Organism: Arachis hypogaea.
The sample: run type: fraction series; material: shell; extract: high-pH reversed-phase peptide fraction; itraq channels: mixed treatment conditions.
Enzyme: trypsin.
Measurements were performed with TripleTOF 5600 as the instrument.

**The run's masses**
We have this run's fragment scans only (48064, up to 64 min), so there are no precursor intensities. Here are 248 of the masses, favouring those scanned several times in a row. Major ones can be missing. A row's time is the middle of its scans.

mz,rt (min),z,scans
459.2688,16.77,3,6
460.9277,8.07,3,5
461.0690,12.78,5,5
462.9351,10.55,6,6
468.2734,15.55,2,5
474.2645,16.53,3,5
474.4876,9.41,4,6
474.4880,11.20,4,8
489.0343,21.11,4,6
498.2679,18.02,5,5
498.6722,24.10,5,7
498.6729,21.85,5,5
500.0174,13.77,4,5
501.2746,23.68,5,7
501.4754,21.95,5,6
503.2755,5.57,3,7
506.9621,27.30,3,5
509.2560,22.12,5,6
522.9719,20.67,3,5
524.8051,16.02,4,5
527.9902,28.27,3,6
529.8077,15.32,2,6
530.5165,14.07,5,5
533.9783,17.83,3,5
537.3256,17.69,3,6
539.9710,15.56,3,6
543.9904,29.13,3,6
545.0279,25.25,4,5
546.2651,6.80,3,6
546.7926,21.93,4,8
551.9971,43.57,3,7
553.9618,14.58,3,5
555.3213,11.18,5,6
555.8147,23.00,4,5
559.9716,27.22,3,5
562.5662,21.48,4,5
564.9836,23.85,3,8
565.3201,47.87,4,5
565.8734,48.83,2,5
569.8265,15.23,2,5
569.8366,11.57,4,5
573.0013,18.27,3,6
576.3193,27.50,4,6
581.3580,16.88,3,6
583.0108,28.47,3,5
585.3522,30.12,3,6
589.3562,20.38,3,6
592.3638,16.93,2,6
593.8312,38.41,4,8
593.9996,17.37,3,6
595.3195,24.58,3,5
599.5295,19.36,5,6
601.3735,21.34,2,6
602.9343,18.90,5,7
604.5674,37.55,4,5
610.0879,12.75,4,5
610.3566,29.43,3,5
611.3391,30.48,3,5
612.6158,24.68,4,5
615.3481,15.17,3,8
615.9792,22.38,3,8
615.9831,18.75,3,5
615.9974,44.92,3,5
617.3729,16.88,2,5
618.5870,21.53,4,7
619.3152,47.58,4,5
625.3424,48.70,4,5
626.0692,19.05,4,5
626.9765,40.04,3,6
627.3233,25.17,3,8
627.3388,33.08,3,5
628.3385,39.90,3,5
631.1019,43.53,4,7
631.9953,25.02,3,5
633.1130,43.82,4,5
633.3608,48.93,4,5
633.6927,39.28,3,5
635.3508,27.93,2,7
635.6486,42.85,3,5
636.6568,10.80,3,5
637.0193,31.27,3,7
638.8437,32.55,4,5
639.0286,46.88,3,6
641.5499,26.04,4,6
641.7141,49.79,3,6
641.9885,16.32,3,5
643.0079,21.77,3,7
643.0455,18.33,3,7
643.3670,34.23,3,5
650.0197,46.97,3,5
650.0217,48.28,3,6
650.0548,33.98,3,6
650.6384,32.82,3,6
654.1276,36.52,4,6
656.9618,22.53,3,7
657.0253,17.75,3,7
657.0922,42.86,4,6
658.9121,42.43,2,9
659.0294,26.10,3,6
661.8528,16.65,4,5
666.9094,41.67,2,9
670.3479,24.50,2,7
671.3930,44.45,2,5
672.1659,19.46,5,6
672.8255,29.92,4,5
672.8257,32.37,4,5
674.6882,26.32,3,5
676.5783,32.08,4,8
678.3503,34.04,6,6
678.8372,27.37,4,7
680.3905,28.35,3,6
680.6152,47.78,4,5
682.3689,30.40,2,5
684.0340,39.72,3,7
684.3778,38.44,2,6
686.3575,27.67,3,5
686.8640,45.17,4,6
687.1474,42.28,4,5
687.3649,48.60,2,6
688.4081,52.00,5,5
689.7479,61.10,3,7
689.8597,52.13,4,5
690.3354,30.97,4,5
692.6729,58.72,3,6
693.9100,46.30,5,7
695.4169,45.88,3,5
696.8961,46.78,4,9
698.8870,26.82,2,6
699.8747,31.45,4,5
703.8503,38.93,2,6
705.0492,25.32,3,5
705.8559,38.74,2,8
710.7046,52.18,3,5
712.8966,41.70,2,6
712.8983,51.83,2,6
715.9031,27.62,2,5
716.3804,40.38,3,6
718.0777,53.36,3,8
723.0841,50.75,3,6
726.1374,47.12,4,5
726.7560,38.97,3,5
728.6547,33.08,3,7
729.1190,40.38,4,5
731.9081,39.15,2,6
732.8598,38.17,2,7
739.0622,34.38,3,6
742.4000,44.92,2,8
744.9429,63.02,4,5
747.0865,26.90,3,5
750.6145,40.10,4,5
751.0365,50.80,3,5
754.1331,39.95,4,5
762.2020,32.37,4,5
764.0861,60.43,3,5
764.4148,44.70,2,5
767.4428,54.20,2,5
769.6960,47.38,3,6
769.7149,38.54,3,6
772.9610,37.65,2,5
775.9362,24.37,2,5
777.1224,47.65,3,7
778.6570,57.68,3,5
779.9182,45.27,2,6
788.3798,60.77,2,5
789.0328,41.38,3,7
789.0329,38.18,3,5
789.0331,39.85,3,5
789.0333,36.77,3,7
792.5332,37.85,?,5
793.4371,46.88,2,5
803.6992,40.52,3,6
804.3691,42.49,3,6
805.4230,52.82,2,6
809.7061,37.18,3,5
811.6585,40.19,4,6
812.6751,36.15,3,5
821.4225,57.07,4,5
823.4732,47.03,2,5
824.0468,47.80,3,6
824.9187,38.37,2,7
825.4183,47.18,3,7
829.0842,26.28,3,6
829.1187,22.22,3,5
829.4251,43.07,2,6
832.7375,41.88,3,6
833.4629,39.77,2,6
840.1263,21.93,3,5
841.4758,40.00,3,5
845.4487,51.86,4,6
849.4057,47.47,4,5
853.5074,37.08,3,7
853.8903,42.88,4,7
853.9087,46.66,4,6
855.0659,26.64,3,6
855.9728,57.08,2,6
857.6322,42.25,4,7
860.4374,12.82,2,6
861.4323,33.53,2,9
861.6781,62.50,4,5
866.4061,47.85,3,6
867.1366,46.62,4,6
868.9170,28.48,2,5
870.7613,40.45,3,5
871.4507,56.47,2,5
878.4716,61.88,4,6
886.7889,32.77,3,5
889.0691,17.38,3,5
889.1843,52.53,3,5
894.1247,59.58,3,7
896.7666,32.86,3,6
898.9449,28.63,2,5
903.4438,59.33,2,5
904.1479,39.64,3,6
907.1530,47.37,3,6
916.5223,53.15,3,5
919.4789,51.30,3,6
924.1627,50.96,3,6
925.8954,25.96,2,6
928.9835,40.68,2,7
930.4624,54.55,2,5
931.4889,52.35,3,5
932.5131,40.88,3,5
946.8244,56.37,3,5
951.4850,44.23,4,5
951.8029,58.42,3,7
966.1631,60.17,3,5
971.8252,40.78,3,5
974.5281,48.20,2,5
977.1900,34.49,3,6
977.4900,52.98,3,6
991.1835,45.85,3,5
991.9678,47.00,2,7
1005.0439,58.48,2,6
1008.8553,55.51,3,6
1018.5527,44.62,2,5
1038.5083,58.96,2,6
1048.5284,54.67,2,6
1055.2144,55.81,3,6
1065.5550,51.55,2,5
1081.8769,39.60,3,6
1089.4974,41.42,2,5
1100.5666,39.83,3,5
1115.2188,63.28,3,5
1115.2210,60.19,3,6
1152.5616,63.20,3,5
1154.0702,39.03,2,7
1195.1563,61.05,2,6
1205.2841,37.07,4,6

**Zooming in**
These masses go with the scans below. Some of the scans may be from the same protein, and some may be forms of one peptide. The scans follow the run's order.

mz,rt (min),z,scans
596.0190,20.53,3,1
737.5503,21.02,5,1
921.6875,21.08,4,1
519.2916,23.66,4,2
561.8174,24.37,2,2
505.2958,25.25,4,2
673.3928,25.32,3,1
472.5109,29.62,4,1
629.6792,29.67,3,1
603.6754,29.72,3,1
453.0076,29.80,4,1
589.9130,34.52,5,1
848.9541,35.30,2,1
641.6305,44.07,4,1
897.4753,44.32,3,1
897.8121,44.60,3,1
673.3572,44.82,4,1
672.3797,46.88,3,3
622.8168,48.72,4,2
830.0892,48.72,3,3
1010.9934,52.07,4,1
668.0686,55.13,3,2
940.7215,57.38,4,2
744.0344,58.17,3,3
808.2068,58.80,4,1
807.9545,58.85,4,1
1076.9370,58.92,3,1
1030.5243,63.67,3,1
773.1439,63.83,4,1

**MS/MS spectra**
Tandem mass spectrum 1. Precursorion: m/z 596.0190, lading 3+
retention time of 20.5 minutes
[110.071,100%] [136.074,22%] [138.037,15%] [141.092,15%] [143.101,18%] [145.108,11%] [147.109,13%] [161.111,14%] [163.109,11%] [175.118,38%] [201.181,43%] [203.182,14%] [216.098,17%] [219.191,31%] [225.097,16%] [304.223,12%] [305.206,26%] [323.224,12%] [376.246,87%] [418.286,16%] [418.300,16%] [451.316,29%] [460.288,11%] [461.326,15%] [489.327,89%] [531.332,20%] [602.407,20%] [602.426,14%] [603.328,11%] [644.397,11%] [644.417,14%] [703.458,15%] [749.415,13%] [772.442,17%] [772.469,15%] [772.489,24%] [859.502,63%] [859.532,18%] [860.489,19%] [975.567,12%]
Fragment ions:
- 110.071: imm. H
- 175.118: y1
- 216.098: int. SQ
- 225.097: int. SH
- 376.246: b1
- 460.288: y4
- 489.327: b2
- 531.332: y5
- 602.426: b3
- 644.417: y6
- 703.458: b4
- 772.469: y7
- 772.489: b5-H2O
- 859.502: y8
Possible identities:
1. [iTRAQ8plex]-ALITSHSQLATALR [99%]

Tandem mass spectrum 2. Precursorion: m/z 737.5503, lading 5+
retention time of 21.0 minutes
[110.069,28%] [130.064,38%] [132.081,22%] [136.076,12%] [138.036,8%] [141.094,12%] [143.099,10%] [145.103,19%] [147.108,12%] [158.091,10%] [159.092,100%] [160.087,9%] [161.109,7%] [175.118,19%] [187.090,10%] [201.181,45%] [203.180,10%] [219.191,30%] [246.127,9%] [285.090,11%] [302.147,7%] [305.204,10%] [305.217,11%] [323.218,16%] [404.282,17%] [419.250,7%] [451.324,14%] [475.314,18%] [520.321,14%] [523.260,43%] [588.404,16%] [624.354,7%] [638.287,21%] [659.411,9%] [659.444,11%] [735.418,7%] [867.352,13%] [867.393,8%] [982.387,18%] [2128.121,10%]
Fragment ions:
- 110.069: imm. H
- 158.091: y1-NH3
- 159.092: imm. W
- 160.087: y3(2+)
- 175.118: y1
- 302.147: y3-NH3
- 520.321: b5(2+)
- 523.260: y5
- 638.287: y6
- 867.352: y8
- 982.387: y9
- 2128.121: b19
Possible identities:
1. [iTRAQ8plex]-SSAGK[iTRAQ8plex]PPLSHTGGGGGGGGWDSWDNDDGFGSR [90%]

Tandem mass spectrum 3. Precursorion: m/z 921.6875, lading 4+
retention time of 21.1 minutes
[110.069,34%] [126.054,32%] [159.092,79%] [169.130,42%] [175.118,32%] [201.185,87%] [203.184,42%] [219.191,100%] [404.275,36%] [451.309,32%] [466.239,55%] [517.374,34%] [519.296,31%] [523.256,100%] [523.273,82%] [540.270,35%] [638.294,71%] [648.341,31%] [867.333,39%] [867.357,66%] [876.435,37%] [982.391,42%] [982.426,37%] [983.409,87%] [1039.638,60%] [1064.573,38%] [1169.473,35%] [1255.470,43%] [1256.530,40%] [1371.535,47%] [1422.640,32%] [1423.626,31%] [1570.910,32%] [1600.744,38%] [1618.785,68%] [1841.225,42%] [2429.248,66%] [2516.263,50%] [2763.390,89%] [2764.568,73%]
The same neutral mass as scan 2, in a different charge state and at about the same time. Recurring here: scan 2's y1, y5, y6, y8 and y9.
Fragment ions:
- 110.069: imm. H
- 159.092: imm. W
- 175.118: y1
- 466.239: y4
- 523.256: y5
- 638.294: y6
- 867.357: y8
- 982.391: y9
- 1039.638: b5
- 1064.573: b19(2+)
- 1169.473: y24(2+)
- 1570.910: b10
- 1600.744: b28-H2O(2+)
- 2429.248: b21
- 2516.263: b22
Possible identities:
1. [iTRAQ8plex]-SSAGK[iTRAQ8plex]PPLSHTGGGGGGGGWDSWDNDDGFGSR [90%]

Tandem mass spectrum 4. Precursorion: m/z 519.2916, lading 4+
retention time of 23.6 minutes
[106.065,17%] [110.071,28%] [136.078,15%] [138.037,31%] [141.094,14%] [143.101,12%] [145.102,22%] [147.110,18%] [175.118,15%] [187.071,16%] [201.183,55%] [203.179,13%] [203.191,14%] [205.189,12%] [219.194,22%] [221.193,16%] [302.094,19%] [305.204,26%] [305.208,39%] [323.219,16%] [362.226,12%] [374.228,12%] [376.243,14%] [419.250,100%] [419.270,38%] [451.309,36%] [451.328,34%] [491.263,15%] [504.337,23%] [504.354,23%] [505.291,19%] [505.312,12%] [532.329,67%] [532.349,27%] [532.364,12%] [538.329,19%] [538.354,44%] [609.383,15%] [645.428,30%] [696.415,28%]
Fragment ions: -
Possible identities: no peptide assigned

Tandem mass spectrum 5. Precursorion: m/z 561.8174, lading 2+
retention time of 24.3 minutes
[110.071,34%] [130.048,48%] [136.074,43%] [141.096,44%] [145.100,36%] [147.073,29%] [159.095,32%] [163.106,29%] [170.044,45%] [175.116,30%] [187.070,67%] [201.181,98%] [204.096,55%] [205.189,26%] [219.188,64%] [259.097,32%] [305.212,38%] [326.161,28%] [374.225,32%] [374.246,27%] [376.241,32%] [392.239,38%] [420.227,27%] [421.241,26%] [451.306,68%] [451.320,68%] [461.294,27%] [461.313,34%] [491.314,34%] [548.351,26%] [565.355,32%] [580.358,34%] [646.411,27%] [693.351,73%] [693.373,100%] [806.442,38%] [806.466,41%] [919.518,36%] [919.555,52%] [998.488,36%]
Fragment ions:
- 130.048: y1-NH3
- 187.070: y2-NH3
- 204.096: y2
- 305.212: intact tag
- 392.239: b1
- 491.314: b2
- 693.373: b4
- 806.466: b5
- 919.555: b6
Possible identities:
1. [iTRAQ8plex]-SVSDILGQ [99%]

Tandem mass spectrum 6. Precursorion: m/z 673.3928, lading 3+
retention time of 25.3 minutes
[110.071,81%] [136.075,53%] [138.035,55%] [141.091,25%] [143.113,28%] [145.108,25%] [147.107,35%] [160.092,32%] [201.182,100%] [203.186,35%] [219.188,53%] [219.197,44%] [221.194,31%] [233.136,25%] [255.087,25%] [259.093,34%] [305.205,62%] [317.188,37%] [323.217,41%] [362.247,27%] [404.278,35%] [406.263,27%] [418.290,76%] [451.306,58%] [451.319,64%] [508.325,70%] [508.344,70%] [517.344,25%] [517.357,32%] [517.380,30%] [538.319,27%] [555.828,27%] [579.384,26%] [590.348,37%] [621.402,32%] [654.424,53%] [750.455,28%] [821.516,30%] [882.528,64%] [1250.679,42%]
Fragment ions:
- 110.071: imm. H
- 418.290: b1
- 451.319: y1
- 508.344: y2
- 517.357: b2
- 555.828: b7(2+)
- 590.348: b8-H2O(2+)
- 654.424: b3
- 750.455: y4
- 821.516: y5
- 882.528: b5
Possible identities:
1. [iTRAQ8plex]-IVHIDIDSAEIGK[iTRAQ8plex] [99%]

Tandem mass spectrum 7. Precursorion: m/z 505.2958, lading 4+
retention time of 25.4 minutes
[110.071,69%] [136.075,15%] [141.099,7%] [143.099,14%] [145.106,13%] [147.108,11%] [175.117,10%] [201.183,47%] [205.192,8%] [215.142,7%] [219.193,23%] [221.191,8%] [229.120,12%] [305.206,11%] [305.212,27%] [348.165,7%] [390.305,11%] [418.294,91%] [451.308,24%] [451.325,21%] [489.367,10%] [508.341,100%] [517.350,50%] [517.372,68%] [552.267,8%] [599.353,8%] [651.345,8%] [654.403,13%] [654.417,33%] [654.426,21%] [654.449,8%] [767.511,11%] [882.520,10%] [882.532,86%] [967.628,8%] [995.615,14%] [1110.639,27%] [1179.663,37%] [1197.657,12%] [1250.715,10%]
The same neutral mass as scan 6, in a different charge state and at about the same time. Shared peaks include scan 6's b1, b3, b5, y1 and y2.
Fragment ions:
- 110.071: imm. H
- 229.120: int. ID
- 305.212: intact tag
- 390.305: a1
- 418.294: b1
- 451.325: y1
- 489.367: a2
- 508.341: y2
- 517.372: b2
- 599.353: b8(2+)
- 654.426: b3
- 767.511: b4
- 882.532: b5
- 967.628: a6
- 995.615: b6
- 1110.639: b7
- 1179.663: b8-H2O
- 1197.657: b8
- 1250.715: b9-H2O
Possible identities:
1. [iTRAQ8plex]-IVHIDIDSAEIGK[iTRAQ8plex] [99%]

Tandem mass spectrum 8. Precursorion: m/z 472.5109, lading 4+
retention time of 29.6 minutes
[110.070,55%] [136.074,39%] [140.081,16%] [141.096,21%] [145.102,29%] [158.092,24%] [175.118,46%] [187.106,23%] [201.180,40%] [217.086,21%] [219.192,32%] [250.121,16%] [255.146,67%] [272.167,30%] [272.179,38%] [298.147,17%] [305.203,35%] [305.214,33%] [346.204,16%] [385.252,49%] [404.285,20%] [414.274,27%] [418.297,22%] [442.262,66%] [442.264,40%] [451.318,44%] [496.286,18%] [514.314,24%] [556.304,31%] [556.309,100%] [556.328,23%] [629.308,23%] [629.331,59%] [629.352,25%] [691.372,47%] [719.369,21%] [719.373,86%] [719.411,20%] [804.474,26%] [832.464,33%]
Fragment ions:
- 110.070: imm. H
- 136.074: imm. Y
- 158.092: y1-NH3
- 175.118: y1
- 255.146: y2-NH3
- 272.167: y2
- 385.252: y3
- 414.274: a1
- 442.264: b1
- 496.286: y4-H2O
- 556.309: b2
- 629.331: y5
- 691.372: a3
- 719.373: b3
- 832.464: b4
Possible identities:
1. [iTRAQ8plex]-HNYLVLDVDEIPR [99%]

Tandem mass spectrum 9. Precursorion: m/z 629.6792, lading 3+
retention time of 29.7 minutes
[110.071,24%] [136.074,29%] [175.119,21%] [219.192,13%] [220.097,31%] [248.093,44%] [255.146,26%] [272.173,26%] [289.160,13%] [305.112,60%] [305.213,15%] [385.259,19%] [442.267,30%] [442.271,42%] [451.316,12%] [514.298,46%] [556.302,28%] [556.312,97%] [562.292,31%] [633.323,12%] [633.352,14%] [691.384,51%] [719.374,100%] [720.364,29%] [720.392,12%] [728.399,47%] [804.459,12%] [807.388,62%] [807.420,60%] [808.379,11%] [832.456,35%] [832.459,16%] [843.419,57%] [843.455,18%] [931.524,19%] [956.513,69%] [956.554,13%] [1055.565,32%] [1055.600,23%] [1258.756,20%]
The same neutral mass as scan 8, in a different charge state and at about the same time. Recurring here: scan 8's b1, b2, b3, b4, y1, y2 and y3.
Fragment ions:
- 110.071: imm. H
- 136.074: imm. Y
- 175.119: y1
- 255.146: y2-NH3
- 272.173: y2
- 305.213: intact tag
- 385.259: y3
- 442.271: b1
- 514.298: y4
- 556.312: b2
- 691.384: a3
- 719.374: b3
- 728.399: y6
- 832.459: b4
- 843.419: y7
- 931.524: b5
- 956.513: y8
- 1055.565: y9
Possible identities:
1. [iTRAQ8plex]-HNYLVLDVDEIPR [99%]

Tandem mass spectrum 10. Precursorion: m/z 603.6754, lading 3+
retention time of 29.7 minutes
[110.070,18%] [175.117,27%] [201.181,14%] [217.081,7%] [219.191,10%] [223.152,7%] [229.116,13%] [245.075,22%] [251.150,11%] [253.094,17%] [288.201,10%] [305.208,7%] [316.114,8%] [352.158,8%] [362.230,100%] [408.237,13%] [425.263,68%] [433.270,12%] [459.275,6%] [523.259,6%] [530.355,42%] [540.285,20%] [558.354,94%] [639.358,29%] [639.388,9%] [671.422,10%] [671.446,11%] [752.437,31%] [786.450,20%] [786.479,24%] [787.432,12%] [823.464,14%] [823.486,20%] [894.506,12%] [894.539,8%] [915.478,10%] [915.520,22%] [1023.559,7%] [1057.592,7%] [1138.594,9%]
Fragment ions:
- 110.070: imm. H
- 175.117: y1
- 217.081: int. DE-CO
- 245.075: int. DE
- 251.150: int. HL
- 253.094: int. DH
- 288.201: y2
- 316.114: int. DEA
- 362.230: b1
- 408.237: y3-NH3
- 425.263: y3
- 523.259: y4-NH3
- 530.355: a3
- 540.285: y4
- 558.354: b3
- 639.358: y5
- 671.446: b4
- 752.437: y6
- 786.479: b5
- 823.486: y7
- 894.506: y8
- 915.520: b6
- 1023.559: y9
- 1057.592: b8
- 1138.594: y10
Possible identities:
1. [iTRAQ8plex]-GPVIDEAALVDHLR [99%]

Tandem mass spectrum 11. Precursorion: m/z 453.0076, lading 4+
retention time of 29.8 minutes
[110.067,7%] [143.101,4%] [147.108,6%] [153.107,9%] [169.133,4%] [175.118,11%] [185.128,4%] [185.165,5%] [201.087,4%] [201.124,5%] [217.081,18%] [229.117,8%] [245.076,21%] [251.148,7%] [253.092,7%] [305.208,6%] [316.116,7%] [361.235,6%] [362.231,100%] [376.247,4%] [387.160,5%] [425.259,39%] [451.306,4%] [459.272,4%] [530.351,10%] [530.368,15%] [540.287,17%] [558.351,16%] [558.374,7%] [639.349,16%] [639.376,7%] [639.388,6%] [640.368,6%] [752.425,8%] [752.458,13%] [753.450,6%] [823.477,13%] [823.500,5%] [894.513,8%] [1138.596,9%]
The same neutral mass as scan 10, at another charge and at about the same time. Recurring here: scan 10's b3, y1, y3, y4, y5, y7, y8 and y10.
Fragment ions:
- 175.118: y1
- 185.128: int. AL
- 201.087: int. EA
- 201.124: int. ID-CO
- 217.081: int. DE-CO
- 229.117: int. ID
- 245.076: int. DE
- 251.148: int. HL
- 253.092: int. DH
- 362.231: b1
- 425.259: y3
- 530.368: a3
- 540.287: y4
- 558.351: b3
- 639.349: y5
- 823.477: y7
- 894.513: y8
- 1138.596: y10
Possible identities:
1. [iTRAQ8plex]-GPVIDEAALVDHLR [99%]

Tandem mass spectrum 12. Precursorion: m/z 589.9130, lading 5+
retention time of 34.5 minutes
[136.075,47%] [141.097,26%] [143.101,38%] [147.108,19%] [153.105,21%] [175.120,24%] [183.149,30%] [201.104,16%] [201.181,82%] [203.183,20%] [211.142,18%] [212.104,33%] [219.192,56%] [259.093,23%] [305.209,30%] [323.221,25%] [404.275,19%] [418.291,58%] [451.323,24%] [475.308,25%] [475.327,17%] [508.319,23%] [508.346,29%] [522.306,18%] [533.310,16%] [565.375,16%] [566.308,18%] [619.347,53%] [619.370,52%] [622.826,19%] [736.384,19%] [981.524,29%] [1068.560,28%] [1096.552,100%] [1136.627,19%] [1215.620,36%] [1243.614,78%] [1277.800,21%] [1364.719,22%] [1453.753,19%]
Fragment ions:
- 136.075: imm. Y
- 305.209: intact tag
- 418.291: b1
- 451.323: y1
- 508.346: y2
- 533.310: b2
- 981.524: y14-NH3(2+)
- 1068.560: a6
- 1096.552: b6
- 1136.627: y7
- 1215.620: a7
- 1243.614: b7
- 1364.719: y9
- 1453.753: b9
Possible identities:
1. [iTRAQ8plex]-IN[Deamidated]DRYEFPLQLDLDREDGK[iTRAQ8plex] [85%]
2. anything else [15%]

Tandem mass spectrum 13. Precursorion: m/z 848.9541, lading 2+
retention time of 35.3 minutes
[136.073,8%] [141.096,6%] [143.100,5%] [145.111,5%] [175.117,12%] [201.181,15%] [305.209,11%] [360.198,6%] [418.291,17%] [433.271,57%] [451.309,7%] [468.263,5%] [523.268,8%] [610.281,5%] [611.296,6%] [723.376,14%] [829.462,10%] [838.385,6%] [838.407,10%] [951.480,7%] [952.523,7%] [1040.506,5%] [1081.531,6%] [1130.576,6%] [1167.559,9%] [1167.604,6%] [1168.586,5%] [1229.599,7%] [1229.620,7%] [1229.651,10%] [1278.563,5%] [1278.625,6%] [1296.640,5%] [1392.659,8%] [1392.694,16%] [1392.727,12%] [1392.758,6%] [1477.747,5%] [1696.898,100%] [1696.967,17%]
Fragment ions:
- 136.073: imm. Y
- 175.117: y1
- 723.376: b4-NH3
- 1229.620: y10
- 1392.694: b9-NH3
- 1696.898: p
Possible identities:
1. [iTRAQ8plex]-YSNAYMLVYIR [60%]
2. anything else [40%]

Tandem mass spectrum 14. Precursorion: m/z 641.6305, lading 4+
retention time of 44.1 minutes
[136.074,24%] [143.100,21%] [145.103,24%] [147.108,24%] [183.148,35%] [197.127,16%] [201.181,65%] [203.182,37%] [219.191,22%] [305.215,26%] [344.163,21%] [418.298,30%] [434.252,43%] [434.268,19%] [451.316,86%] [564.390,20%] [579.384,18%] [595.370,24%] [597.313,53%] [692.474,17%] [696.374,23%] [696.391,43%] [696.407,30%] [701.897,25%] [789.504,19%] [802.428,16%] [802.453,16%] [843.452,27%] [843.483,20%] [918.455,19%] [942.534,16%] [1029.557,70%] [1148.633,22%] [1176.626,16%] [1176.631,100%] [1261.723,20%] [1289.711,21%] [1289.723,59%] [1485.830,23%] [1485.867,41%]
Fragment ions:
- 434.252: b1
- 451.316: y1
- 579.384: y2
- 692.474: y3
- 701.897: b9(2+)
- 789.504: y4
- 802.428: b4
- 1029.557: b6
- 1148.633: a7
- 1176.631: b7
- 1289.711: b8
- 1485.830: b10-H2O
Possible identities:
1. [iTRAQ8plex]-ERPDINFLLTAVTPLQK[iTRAQ8plex] [99%]

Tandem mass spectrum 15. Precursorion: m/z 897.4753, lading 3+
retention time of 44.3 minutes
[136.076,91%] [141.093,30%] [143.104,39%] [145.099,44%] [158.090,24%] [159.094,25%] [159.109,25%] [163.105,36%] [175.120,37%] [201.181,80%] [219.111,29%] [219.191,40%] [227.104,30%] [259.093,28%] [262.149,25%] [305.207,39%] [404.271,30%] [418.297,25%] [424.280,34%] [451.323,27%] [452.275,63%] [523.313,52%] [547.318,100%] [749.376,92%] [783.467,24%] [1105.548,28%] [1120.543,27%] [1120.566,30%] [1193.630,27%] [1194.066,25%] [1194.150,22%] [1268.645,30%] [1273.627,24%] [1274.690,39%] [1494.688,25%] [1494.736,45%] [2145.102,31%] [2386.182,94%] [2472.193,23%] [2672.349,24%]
Fragment ions:
- 136.076: imm. Y
- 158.090: y1-NH3
- 175.120: y1
- 262.149: y2
- 424.280: a1
- 452.275: b1
- 523.313: b2
- 547.318: y5
- 749.376: y7
- 783.467: b4
- 1105.548: y10
- 1494.688: y13
Possible identities:
1. [iTRAQ8plex]-FAFLSLGRPEYLQDSDVVSSR [90%]

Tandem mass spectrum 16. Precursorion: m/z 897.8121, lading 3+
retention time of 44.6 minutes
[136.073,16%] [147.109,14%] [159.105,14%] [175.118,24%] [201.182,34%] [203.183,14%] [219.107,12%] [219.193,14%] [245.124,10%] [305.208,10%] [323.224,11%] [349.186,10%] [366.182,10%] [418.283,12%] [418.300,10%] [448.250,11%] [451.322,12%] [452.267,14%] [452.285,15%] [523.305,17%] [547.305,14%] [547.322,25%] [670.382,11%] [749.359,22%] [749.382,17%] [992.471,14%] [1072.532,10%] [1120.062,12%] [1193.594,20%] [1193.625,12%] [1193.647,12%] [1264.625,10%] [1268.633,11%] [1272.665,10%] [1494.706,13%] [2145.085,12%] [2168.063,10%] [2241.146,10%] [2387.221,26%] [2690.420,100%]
Fragment ions:
- 136.073: imm. Y
- 175.118: y1
- 245.124: y2-NH3
- 349.186: y3
- 366.182: y7-H2O(2+)
- 448.250: y4
- 452.285: b1
- 547.322: y5
- 670.382: b3
- 749.382: y7
- 992.471: y9
- 1072.532: b16(2+)
- 1120.062: y20(2+)
- 1268.633: y11
- 1494.706: y13
- 2168.063: y19
- 2690.420: p
Possible identities:
1. [iTRAQ8plex]-FAFLSLGRPEYLQDSDVVSSR picked at isotope +1 [99%]

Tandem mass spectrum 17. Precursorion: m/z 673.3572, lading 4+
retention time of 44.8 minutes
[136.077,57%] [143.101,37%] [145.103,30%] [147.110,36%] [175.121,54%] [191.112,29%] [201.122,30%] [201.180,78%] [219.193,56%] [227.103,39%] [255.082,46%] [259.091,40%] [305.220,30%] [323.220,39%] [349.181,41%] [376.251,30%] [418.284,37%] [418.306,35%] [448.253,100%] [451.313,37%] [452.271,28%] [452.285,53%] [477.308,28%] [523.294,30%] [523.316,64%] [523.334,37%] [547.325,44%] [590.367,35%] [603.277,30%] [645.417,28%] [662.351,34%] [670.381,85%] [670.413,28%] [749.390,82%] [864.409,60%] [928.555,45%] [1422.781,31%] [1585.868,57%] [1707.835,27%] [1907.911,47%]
The same neutral mass as scan 15, at another charge. The peaks in common include scan 15's b1, b2, y1, y5 and y7.
Fragment ions:
- 136.077: imm. Y
- 175.121: y1
- 201.122: int. LS
- 227.103: int. PE
- 349.181: y3
- 448.253: y4
- 452.285: b1
- 523.316: b2
- 547.325: y5
- 662.351: y6
- 670.381: b3
- 749.390: y7
- 864.409: y8
- 1422.781: b10
- 1585.868: b11
- 1707.835: y15
- 1907.911: y17
Possible identities:
1. [iTRAQ8plex]-FAFLSLGRPEYLQDSDVVSSR [99%]

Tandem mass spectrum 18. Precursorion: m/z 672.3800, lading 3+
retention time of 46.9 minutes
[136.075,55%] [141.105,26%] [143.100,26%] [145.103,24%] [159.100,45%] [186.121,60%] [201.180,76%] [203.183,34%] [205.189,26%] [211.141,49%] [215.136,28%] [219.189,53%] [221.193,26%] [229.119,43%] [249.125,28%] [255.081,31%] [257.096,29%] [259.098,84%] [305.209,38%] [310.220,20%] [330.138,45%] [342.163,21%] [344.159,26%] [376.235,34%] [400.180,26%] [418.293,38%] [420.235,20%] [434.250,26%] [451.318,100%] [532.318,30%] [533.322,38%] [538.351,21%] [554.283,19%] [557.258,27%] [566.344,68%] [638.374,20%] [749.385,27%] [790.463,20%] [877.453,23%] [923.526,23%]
Fragment ions:
- 186.121: a2
- 344.159: int. GTAN
- 451.318: y1
- 557.258: b6
- 566.344: y2
- 749.385: b8-H2O
- 790.463: y4-H2O
Possible identities:
1. NVGTANPLVLIDEIDK[iTRAQ8plex] [60%]
2. anything else [40%]

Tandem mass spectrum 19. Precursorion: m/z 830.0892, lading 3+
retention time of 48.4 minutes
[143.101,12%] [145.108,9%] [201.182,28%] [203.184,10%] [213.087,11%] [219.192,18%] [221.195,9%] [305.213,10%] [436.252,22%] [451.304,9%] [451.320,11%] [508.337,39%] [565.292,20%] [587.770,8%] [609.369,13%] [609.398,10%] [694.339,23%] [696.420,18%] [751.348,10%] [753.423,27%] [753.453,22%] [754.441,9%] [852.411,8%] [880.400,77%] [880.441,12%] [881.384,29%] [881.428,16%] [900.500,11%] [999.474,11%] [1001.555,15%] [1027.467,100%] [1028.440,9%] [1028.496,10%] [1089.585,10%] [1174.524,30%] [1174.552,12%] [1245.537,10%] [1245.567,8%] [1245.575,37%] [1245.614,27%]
Fragment ions:
- 305.213: intact tag
- 436.252: b1
- 451.320: y1
- 508.337: y2
- 565.292: b2
- 609.398: y3
- 694.339: b3
- 696.420: y4
- 751.348: b4
- 753.453: y5
- 852.411: a5
- 880.400: b5
- 900.500: y6
- 999.474: a6
- 1001.555: y7
- 1027.467: b6
- 1174.552: b7
- 1245.575: b8
Possible identities:
1. [iTRAQ8plex]-MEEGEFFAIETFGSTGK[iTRAQ8plex] [99%]

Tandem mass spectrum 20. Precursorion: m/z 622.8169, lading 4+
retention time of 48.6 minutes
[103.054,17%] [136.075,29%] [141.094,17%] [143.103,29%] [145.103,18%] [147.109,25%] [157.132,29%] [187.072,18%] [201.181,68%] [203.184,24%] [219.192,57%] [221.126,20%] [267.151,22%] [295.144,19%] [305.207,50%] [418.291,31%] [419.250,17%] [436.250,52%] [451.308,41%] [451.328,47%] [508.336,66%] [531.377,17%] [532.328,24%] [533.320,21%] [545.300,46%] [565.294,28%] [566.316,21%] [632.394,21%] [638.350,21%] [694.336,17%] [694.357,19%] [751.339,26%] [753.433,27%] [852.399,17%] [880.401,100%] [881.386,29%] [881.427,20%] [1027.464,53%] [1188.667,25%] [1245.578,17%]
The same neutral mass as scan 19, at another charge and at about the same time. The peaks in common include that scan's b1, b2, b3, b5, b6, b8 and y2.
Fragment ions:
- 436.250: b1
- 451.308: y1
- 508.336: y2
- 565.294: b2
- 694.336: b3
- 753.433: y5
- 852.399: a5
- 880.401: b5
- 1027.464: b6
- 1245.578: b8
Possible identities:
1. [iTRAQ8plex]-MEEGEFFAIETFGSTGK[iTRAQ8plex] [99%]

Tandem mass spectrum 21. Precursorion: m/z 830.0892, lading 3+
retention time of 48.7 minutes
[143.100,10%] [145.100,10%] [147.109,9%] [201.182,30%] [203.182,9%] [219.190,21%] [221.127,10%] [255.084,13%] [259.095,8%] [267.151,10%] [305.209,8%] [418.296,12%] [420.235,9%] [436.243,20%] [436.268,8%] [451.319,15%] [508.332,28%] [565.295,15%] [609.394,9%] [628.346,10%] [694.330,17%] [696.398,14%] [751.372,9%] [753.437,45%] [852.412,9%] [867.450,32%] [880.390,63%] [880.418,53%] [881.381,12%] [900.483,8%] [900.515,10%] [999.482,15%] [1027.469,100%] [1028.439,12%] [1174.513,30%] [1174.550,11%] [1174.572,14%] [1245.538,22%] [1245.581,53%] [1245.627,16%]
Same precursor as scan 19 and at about the same time. Shared peaks include that scan's b6, b7, b8, y1, y2, y3, y5 and y6.
Fragment ions:
- 259.095: int. EE
- 451.319: y1
- 508.332: y2
- 565.295: b2
- 609.394: y3
- 694.330: b3
- 751.372: b4
- 753.437: y5
- 852.412: a5
- 880.390: b5
- 900.515: y6
- 999.482: a6
- 1027.469: b6
- 1174.550: b7
- 1245.581: b8
Possible identities:
1. [iTRAQ8plex]-MEEGEFFAIETFGSTGK[iTRAQ8plex] [99%]

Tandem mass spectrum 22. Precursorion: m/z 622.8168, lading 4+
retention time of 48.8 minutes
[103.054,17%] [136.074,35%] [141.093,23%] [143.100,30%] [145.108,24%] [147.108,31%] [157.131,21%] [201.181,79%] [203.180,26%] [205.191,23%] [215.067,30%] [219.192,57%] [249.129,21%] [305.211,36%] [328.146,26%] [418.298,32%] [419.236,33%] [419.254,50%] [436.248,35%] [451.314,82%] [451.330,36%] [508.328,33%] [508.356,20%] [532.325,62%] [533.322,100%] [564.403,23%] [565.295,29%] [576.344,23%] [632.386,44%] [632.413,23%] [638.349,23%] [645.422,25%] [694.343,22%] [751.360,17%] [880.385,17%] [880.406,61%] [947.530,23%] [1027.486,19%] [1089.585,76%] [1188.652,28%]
The same precursor as scan 20 and at about the same time. Recurring here: that scan's b1, b2, b3, b5, b6 and y1.
Fragment ions:
- 305.211: intact tag
- 436.248: b1
- 451.314: y1
- 565.295: b2
- 694.343: b3
- 751.360: b4
- 880.406: b5
- 1027.486: b6
Possible identities:
1. [iTRAQ8plex]-MEEGEFFAIETFGSTGK[iTRAQ8plex] [90%]

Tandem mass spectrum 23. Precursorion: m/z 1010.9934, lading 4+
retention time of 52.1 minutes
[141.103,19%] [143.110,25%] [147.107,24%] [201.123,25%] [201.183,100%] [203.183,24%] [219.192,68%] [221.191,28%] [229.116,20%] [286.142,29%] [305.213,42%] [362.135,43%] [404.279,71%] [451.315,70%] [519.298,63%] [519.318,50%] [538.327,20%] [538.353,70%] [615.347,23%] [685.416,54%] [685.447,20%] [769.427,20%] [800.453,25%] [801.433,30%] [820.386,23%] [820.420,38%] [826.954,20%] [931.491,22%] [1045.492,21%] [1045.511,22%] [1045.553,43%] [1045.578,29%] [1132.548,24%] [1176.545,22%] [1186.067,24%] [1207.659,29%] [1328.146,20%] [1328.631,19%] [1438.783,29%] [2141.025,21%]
Fragment ions:
- 201.123: int. DL-CO
- 229.116: int. DL
- 305.213: intact tag
- 404.279: b1
- 451.315: y1
- 519.298: b2
- 538.353: y2
- 685.416: y3
- 769.427: b7(2+)
- 800.453: y4
- 820.420: b4
- 826.954: b8(2+)
- 931.491: y5
- 1045.511: y7
- 1176.545: b15-H2O(2+)
- 1438.783: b6
- 2141.025: b12
Possible identities:
1. [iTRAQ8plex]-VDWDK[iTRAQ8plex]WVDEDEDDGGLGDLDLGGMDFSK[iTRAQ8plex] [90%]

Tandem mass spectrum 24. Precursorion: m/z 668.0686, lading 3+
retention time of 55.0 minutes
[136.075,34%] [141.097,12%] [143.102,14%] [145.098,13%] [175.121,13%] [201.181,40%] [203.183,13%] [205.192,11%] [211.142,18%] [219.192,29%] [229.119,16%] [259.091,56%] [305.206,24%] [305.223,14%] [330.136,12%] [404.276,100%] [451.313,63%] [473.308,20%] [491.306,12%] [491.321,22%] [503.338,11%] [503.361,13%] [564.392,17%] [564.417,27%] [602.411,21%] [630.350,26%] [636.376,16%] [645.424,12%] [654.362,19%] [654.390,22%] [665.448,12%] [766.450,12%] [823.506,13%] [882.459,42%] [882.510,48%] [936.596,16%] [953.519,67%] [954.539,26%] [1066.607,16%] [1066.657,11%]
Fragment ions:
- 136.075: imm. Y
- 404.276: b1
- 451.313: y1
- 473.308: b2-H2O
- 491.306: b2
- 564.392: y2
- 654.362: b3
- 665.448: y3
- 823.506: y5
- 882.459: b5
- 936.596: y6
- 953.519: b6
- 1066.607: b7
Possible identities:
1. [iTRAQ8plex]-VSYIDAILGTTIK[iTRAQ8plex] [99%]

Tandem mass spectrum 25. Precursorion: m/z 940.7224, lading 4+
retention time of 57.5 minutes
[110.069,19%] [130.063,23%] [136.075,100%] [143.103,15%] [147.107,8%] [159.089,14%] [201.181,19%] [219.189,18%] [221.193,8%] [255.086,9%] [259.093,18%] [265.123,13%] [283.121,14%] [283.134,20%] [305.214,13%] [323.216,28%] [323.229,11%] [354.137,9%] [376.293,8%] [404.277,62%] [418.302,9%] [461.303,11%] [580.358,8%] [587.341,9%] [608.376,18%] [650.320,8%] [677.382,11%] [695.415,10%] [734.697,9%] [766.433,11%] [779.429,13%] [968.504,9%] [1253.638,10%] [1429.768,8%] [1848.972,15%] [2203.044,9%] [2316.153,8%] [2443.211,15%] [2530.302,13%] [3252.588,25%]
Fragment ions: -
Possible identities: no reliable match

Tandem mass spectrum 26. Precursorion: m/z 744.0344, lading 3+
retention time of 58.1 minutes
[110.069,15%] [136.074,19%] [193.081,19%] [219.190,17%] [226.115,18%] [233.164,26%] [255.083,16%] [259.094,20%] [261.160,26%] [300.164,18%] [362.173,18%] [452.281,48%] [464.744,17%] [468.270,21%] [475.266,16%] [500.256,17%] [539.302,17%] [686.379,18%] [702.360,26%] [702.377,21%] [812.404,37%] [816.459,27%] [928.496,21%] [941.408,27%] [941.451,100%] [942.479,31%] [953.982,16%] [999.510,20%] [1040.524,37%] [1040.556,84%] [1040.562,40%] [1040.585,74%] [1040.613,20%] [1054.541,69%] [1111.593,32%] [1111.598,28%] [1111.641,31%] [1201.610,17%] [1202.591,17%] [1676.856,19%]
Fragment ions:
- 110.069: imm. H
- 193.081: y2
- 452.281: b1
- 686.379: b3
- 928.496: b5
- 953.982: b14(2+)
- 999.510: b6
- 1676.856: b12
Possible identities:
1. [iTRAQ8plex]-FFSNQALQAIDHVMMSS [90%]

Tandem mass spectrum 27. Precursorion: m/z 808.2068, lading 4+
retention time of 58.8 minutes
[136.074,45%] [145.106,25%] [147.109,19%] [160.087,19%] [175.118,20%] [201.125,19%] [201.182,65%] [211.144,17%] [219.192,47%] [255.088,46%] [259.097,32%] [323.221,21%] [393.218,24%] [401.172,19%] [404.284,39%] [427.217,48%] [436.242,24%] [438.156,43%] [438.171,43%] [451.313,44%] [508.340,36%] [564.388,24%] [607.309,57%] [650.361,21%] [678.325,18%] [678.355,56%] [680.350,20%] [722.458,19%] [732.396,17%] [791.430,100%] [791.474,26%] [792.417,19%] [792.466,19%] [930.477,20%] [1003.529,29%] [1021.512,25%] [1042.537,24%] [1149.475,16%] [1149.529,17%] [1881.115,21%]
Fragment ions:
- 427.217: int. PLTD
- 436.242: b1
- 451.313: y1
- 508.340: y2
- 607.309: b3
- 678.355: b4
- 722.458: y4
- 791.430: b5
- 1881.115: y15
Possible identities:
1. [iTRAQ8plex]-MGNALPLTDMPLGTAIHNIEITLGK[iTRAQ8plex] picked at isotope +1 [85%]
2. anything else [15%]

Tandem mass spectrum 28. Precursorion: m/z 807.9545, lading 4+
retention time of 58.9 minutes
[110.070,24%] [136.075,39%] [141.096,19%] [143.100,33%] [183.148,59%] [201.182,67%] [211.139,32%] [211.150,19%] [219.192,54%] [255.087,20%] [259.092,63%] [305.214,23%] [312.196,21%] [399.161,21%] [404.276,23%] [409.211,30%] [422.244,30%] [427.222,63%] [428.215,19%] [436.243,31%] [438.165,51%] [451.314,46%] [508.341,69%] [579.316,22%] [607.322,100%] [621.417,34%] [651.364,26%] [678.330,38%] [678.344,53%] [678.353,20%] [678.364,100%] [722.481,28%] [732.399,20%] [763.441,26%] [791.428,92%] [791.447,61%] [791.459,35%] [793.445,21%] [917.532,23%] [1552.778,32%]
Fragment ions:
- 110.070: imm. H
- 305.214: intact tag
- 427.222: int. PLTD
- 451.314: y1
- 508.341: y2
- 579.316: a3
- 607.322: b3
- 621.417: y3
- 678.353: b4
- 722.481: y4
- 763.441: a5
- 791.447: b5
Possible identities:
1. [iTRAQ8plex]-MGNALPLTDMPLGTAIHNIEITLGK[iTRAQ8plex] [90%]

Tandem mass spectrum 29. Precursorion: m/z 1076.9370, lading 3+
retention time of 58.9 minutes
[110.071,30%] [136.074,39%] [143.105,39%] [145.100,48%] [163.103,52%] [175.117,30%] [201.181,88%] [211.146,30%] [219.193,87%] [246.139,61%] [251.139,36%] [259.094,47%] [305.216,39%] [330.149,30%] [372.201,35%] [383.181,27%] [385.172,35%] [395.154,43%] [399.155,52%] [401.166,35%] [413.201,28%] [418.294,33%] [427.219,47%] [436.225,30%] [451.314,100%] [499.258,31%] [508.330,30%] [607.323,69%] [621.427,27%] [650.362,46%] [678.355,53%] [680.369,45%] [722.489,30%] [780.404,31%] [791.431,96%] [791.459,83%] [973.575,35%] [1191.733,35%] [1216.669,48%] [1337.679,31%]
The same neutral mass as scan 28, at another charge and at about the same time. Recurring here: that scan's b3, b4, b5, y1, y2 and y3.
Fragment ions:
- 110.071: imm. H
- 427.219: int. PLTD
- 451.314: y1
- 508.330: y2
- 607.323: b3
- 621.427: y3
- 650.362: a4
- 678.355: b4
- 791.431: b5
- 1191.733: y8
Possible identities:
1. [iTRAQ8plex]-MGNALPLTDMPLGTAIHNIEITLGK[iTRAQ8plex] [90%]

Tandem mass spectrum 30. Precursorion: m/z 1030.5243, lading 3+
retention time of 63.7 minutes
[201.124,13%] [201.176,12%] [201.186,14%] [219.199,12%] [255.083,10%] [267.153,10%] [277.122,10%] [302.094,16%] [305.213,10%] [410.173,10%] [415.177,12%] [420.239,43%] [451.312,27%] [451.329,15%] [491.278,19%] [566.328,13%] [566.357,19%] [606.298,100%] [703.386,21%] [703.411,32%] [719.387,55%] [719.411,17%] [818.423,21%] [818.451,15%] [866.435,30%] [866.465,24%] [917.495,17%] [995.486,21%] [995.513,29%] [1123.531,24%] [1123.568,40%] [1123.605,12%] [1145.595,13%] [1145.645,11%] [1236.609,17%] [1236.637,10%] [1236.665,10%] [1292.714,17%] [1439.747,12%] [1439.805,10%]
Fragment ions:
- 305.213: intact tag
- 410.173: int. FFD
- 420.239: b1
- 451.312: y1
- 491.278: b2
- 606.298: b3
- 703.411: y3
- 719.387: b4
- 818.423: y4
- 866.465: b5
- 917.495: y5
- 995.486: b6
- 1123.568: b7
- 1145.595: y7
- 1236.637: b8
- 1439.747: y9
Possible identities:
1. [iTRAQ8plex]-DADLFEQIGEDIFFDLVDHDK[iTRAQ8plex] [99%]

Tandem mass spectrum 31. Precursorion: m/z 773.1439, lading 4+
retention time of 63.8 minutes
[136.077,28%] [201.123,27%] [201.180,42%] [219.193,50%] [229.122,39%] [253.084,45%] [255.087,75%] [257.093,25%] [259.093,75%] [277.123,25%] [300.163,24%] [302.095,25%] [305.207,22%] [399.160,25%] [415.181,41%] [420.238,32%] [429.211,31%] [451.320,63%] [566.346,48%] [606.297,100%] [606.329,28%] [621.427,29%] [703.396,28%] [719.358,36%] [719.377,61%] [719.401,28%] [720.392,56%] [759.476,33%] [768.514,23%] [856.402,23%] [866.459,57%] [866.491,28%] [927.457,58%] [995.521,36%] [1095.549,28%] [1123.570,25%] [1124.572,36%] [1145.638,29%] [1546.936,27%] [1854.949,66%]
The same neutral mass as scan 30, at another charge and at about the same time. Recurring here: that scan's b1, b3, b4, b5, b7, y1 and y3.
Fragment ions:
- 302.095: int. GED
- 415.181: int. IGED
- 420.238: b1
- 451.320: y1
- 566.346: y2
- 606.297: b3
- 703.396: y3
- 719.377: b4
- 866.459: b5
- 927.457: y13(2+)
- 1123.570: b7
Possible identities:
1. [iTRAQ8plex]-DADLFEQIGEDIFFDLVDHDK[iTRAQ8plex] [90%]

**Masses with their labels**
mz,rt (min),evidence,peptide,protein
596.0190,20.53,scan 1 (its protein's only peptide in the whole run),[iTRAQ8plex]-ALITSHSQLATALR,HTH La-type RNA-binding domain-containing protein (A0A444YLL4) (rests on one peptide)
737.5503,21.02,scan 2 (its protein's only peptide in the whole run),[iTRAQ8plex]-SSAGK[iTRAQ8plex]PPLSHTGGGGGGGGWDSWDNDDGFGSR,Arf-GAP domain-containing protein (A0A444YMM3) (rests on one peptide)
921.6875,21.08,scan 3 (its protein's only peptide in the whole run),[iTRAQ8plex]-SSAGK[iTRAQ8plex]PPLSHTGGGGGGGGWDSWDNDDGFGSR,Arf-GAP domain-containing protein (A0A444YMM3) (rests on one peptide)
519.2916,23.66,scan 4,unknown,-
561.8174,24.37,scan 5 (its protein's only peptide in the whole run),[iTRAQ8plex]-SVSDILGQ,TATA element modulatory factor 1 TATA binding domain-containing protein (A0A445BQ01) (rests on one peptide)
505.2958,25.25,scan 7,[iTRAQ8plex]-IVHIDIDSAEIGK[iTRAQ8plex],Acetolactate synthase (A0A445C208)
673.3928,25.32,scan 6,[iTRAQ8plex]-IVHIDIDSAEIGK[iTRAQ8plex],Acetolactate synthase (A0A445C208)
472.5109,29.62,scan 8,[iTRAQ8plex]-HNYLVLDVDEIPR,Acetolactate synthase (A0A445C208)
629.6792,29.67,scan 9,[iTRAQ8plex]-HNYLVLDVDEIPR,Acetolactate synthase (A0A445C208)
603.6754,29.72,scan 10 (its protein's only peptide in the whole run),[iTRAQ8plex]-GPVIDEAALVDHLR,glycerate dehydrogenase (A0A6B9VGE8) (rests on one peptide)
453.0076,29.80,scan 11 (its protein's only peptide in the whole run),[iTRAQ8plex]-GPVIDEAALVDHLR,glycerate dehydrogenase (A0A6B9VGE8) (rests on one peptide)
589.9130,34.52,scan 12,[iTRAQ8plex]-IN[Deamidated]DRYEFPLQLDLDREDGK[iTRAQ8plex],Glycerol-3-phosphate acyltransferase RAM2 (A0A444XR76)
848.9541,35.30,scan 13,[iTRAQ8plex]-YSNAYMLVYIR (uncertain),"Glycerol-3-phosphate acyltransferase RAM2 (A0A444XR76), if the peptide is right"
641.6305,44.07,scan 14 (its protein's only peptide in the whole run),[iTRAQ8plex]-ERPDINFLLTAVTPLQK[iTRAQ8plex],non-specific serine/threonine protein kinase (A0A445ARL4) (rests on one peptide)
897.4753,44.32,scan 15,[iTRAQ8plex]-FAFLSLGRPEYLQDSDVVSSR,Glycerol-3-phosphate acyltransferase RAM2 (A0A444XR76)
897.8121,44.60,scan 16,[iTRAQ8plex]-FAFLSLGRPEYLQDSDVVSSR picked at isotope +1,Glycerol-3-phosphate acyltransferase RAM2 (A0A444XR76)
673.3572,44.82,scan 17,[iTRAQ8plex]-FAFLSLGRPEYLQDSDVVSSR,Glycerol-3-phosphate acyltransferase RAM2 (A0A444XR76)
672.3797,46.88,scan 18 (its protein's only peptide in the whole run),NVGTANPLVLIDEIDK[iTRAQ8plex] (uncertain),"Lon protease homolog, mitochondrial (A0A444XK44), if the peptide is right (rests on one peptide)"
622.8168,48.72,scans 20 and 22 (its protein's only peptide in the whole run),[iTRAQ8plex]-MEEGEFFAIETFGSTGK[iTRAQ8plex],Methionine aminopeptidase 2 (A0A445DKW0) (rests on one peptide)
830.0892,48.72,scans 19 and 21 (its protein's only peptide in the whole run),[iTRAQ8plex]-MEEGEFFAIETFGSTGK[iTRAQ8plex],Methionine aminopeptidase 2 (A0A445DKW0) (rests on one peptide)
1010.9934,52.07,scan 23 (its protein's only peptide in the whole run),[iTRAQ8plex]-VDWDK[iTRAQ8plex]WVDEDEDDGGLGDLDLGGMDFSK[iTRAQ8plex],Co-chaperone protein p23 (A0A445E5M1) (rests on one peptide)
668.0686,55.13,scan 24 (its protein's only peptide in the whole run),[iTRAQ8plex]-VSYIDAILGTTIK[iTRAQ8plex],Chaperone protein DnaJ (A0A445B914) (rests on one peptide)
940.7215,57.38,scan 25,unknown,-
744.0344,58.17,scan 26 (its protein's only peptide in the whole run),[iTRAQ8plex]-FFSNQALQAIDHVMMSS,Serine/threonine-protein phosphatase 2A 65 kDa regulatory subunit A beta isoform (A0A444XUZ9) (rests on one peptide)
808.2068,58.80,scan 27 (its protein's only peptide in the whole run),[iTRAQ8plex]-MGNALPLTDMPLGTAIHNIEITLGK[iTRAQ8plex] picked at isotope +1,rpl2 (rests on one peptide)
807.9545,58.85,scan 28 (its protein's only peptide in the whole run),[iTRAQ8plex]-MGNALPLTDMPLGTAIHNIEITLGK[iTRAQ8plex],rpl2 (rests on one peptide)
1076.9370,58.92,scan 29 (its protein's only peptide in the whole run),[iTRAQ8plex]-MGNALPLTDMPLGTAIHNIEITLGK[iTRAQ8plex],rpl2 (rests on one peptide)
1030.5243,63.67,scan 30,[iTRAQ8plex]-DADLFEQIGEDIFFDLVDHDK[iTRAQ8plex],Glycerol-3-phosphate acyltransferase RAM2 (A0A444XR76)
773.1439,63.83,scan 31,[iTRAQ8plex]-DADLFEQIGEDIFFDLVDHDK[iTRAQ8plex],Glycerol-3-phosphate acyltransferase RAM2 (A0A444XR76)

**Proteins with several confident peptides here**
- Scans 6, 7, 8 and 9: 2 peptides of Acetolactate synthase (Ahy_A08g041222, A0A445C208). These scans cover residues 216-228 and 386-398 of its 666 residues.
- Scans 12, 15, 16, 17, 30 and 31: 3 peptides of Glycerol-3-phosphate acyltransferase RAM2 (Ahy_B09g098433, A0A444XR76). These scans cover residues 400-418, 567-587 and 1044-1064 of its 1629 residues. Scan 13 may belong here too.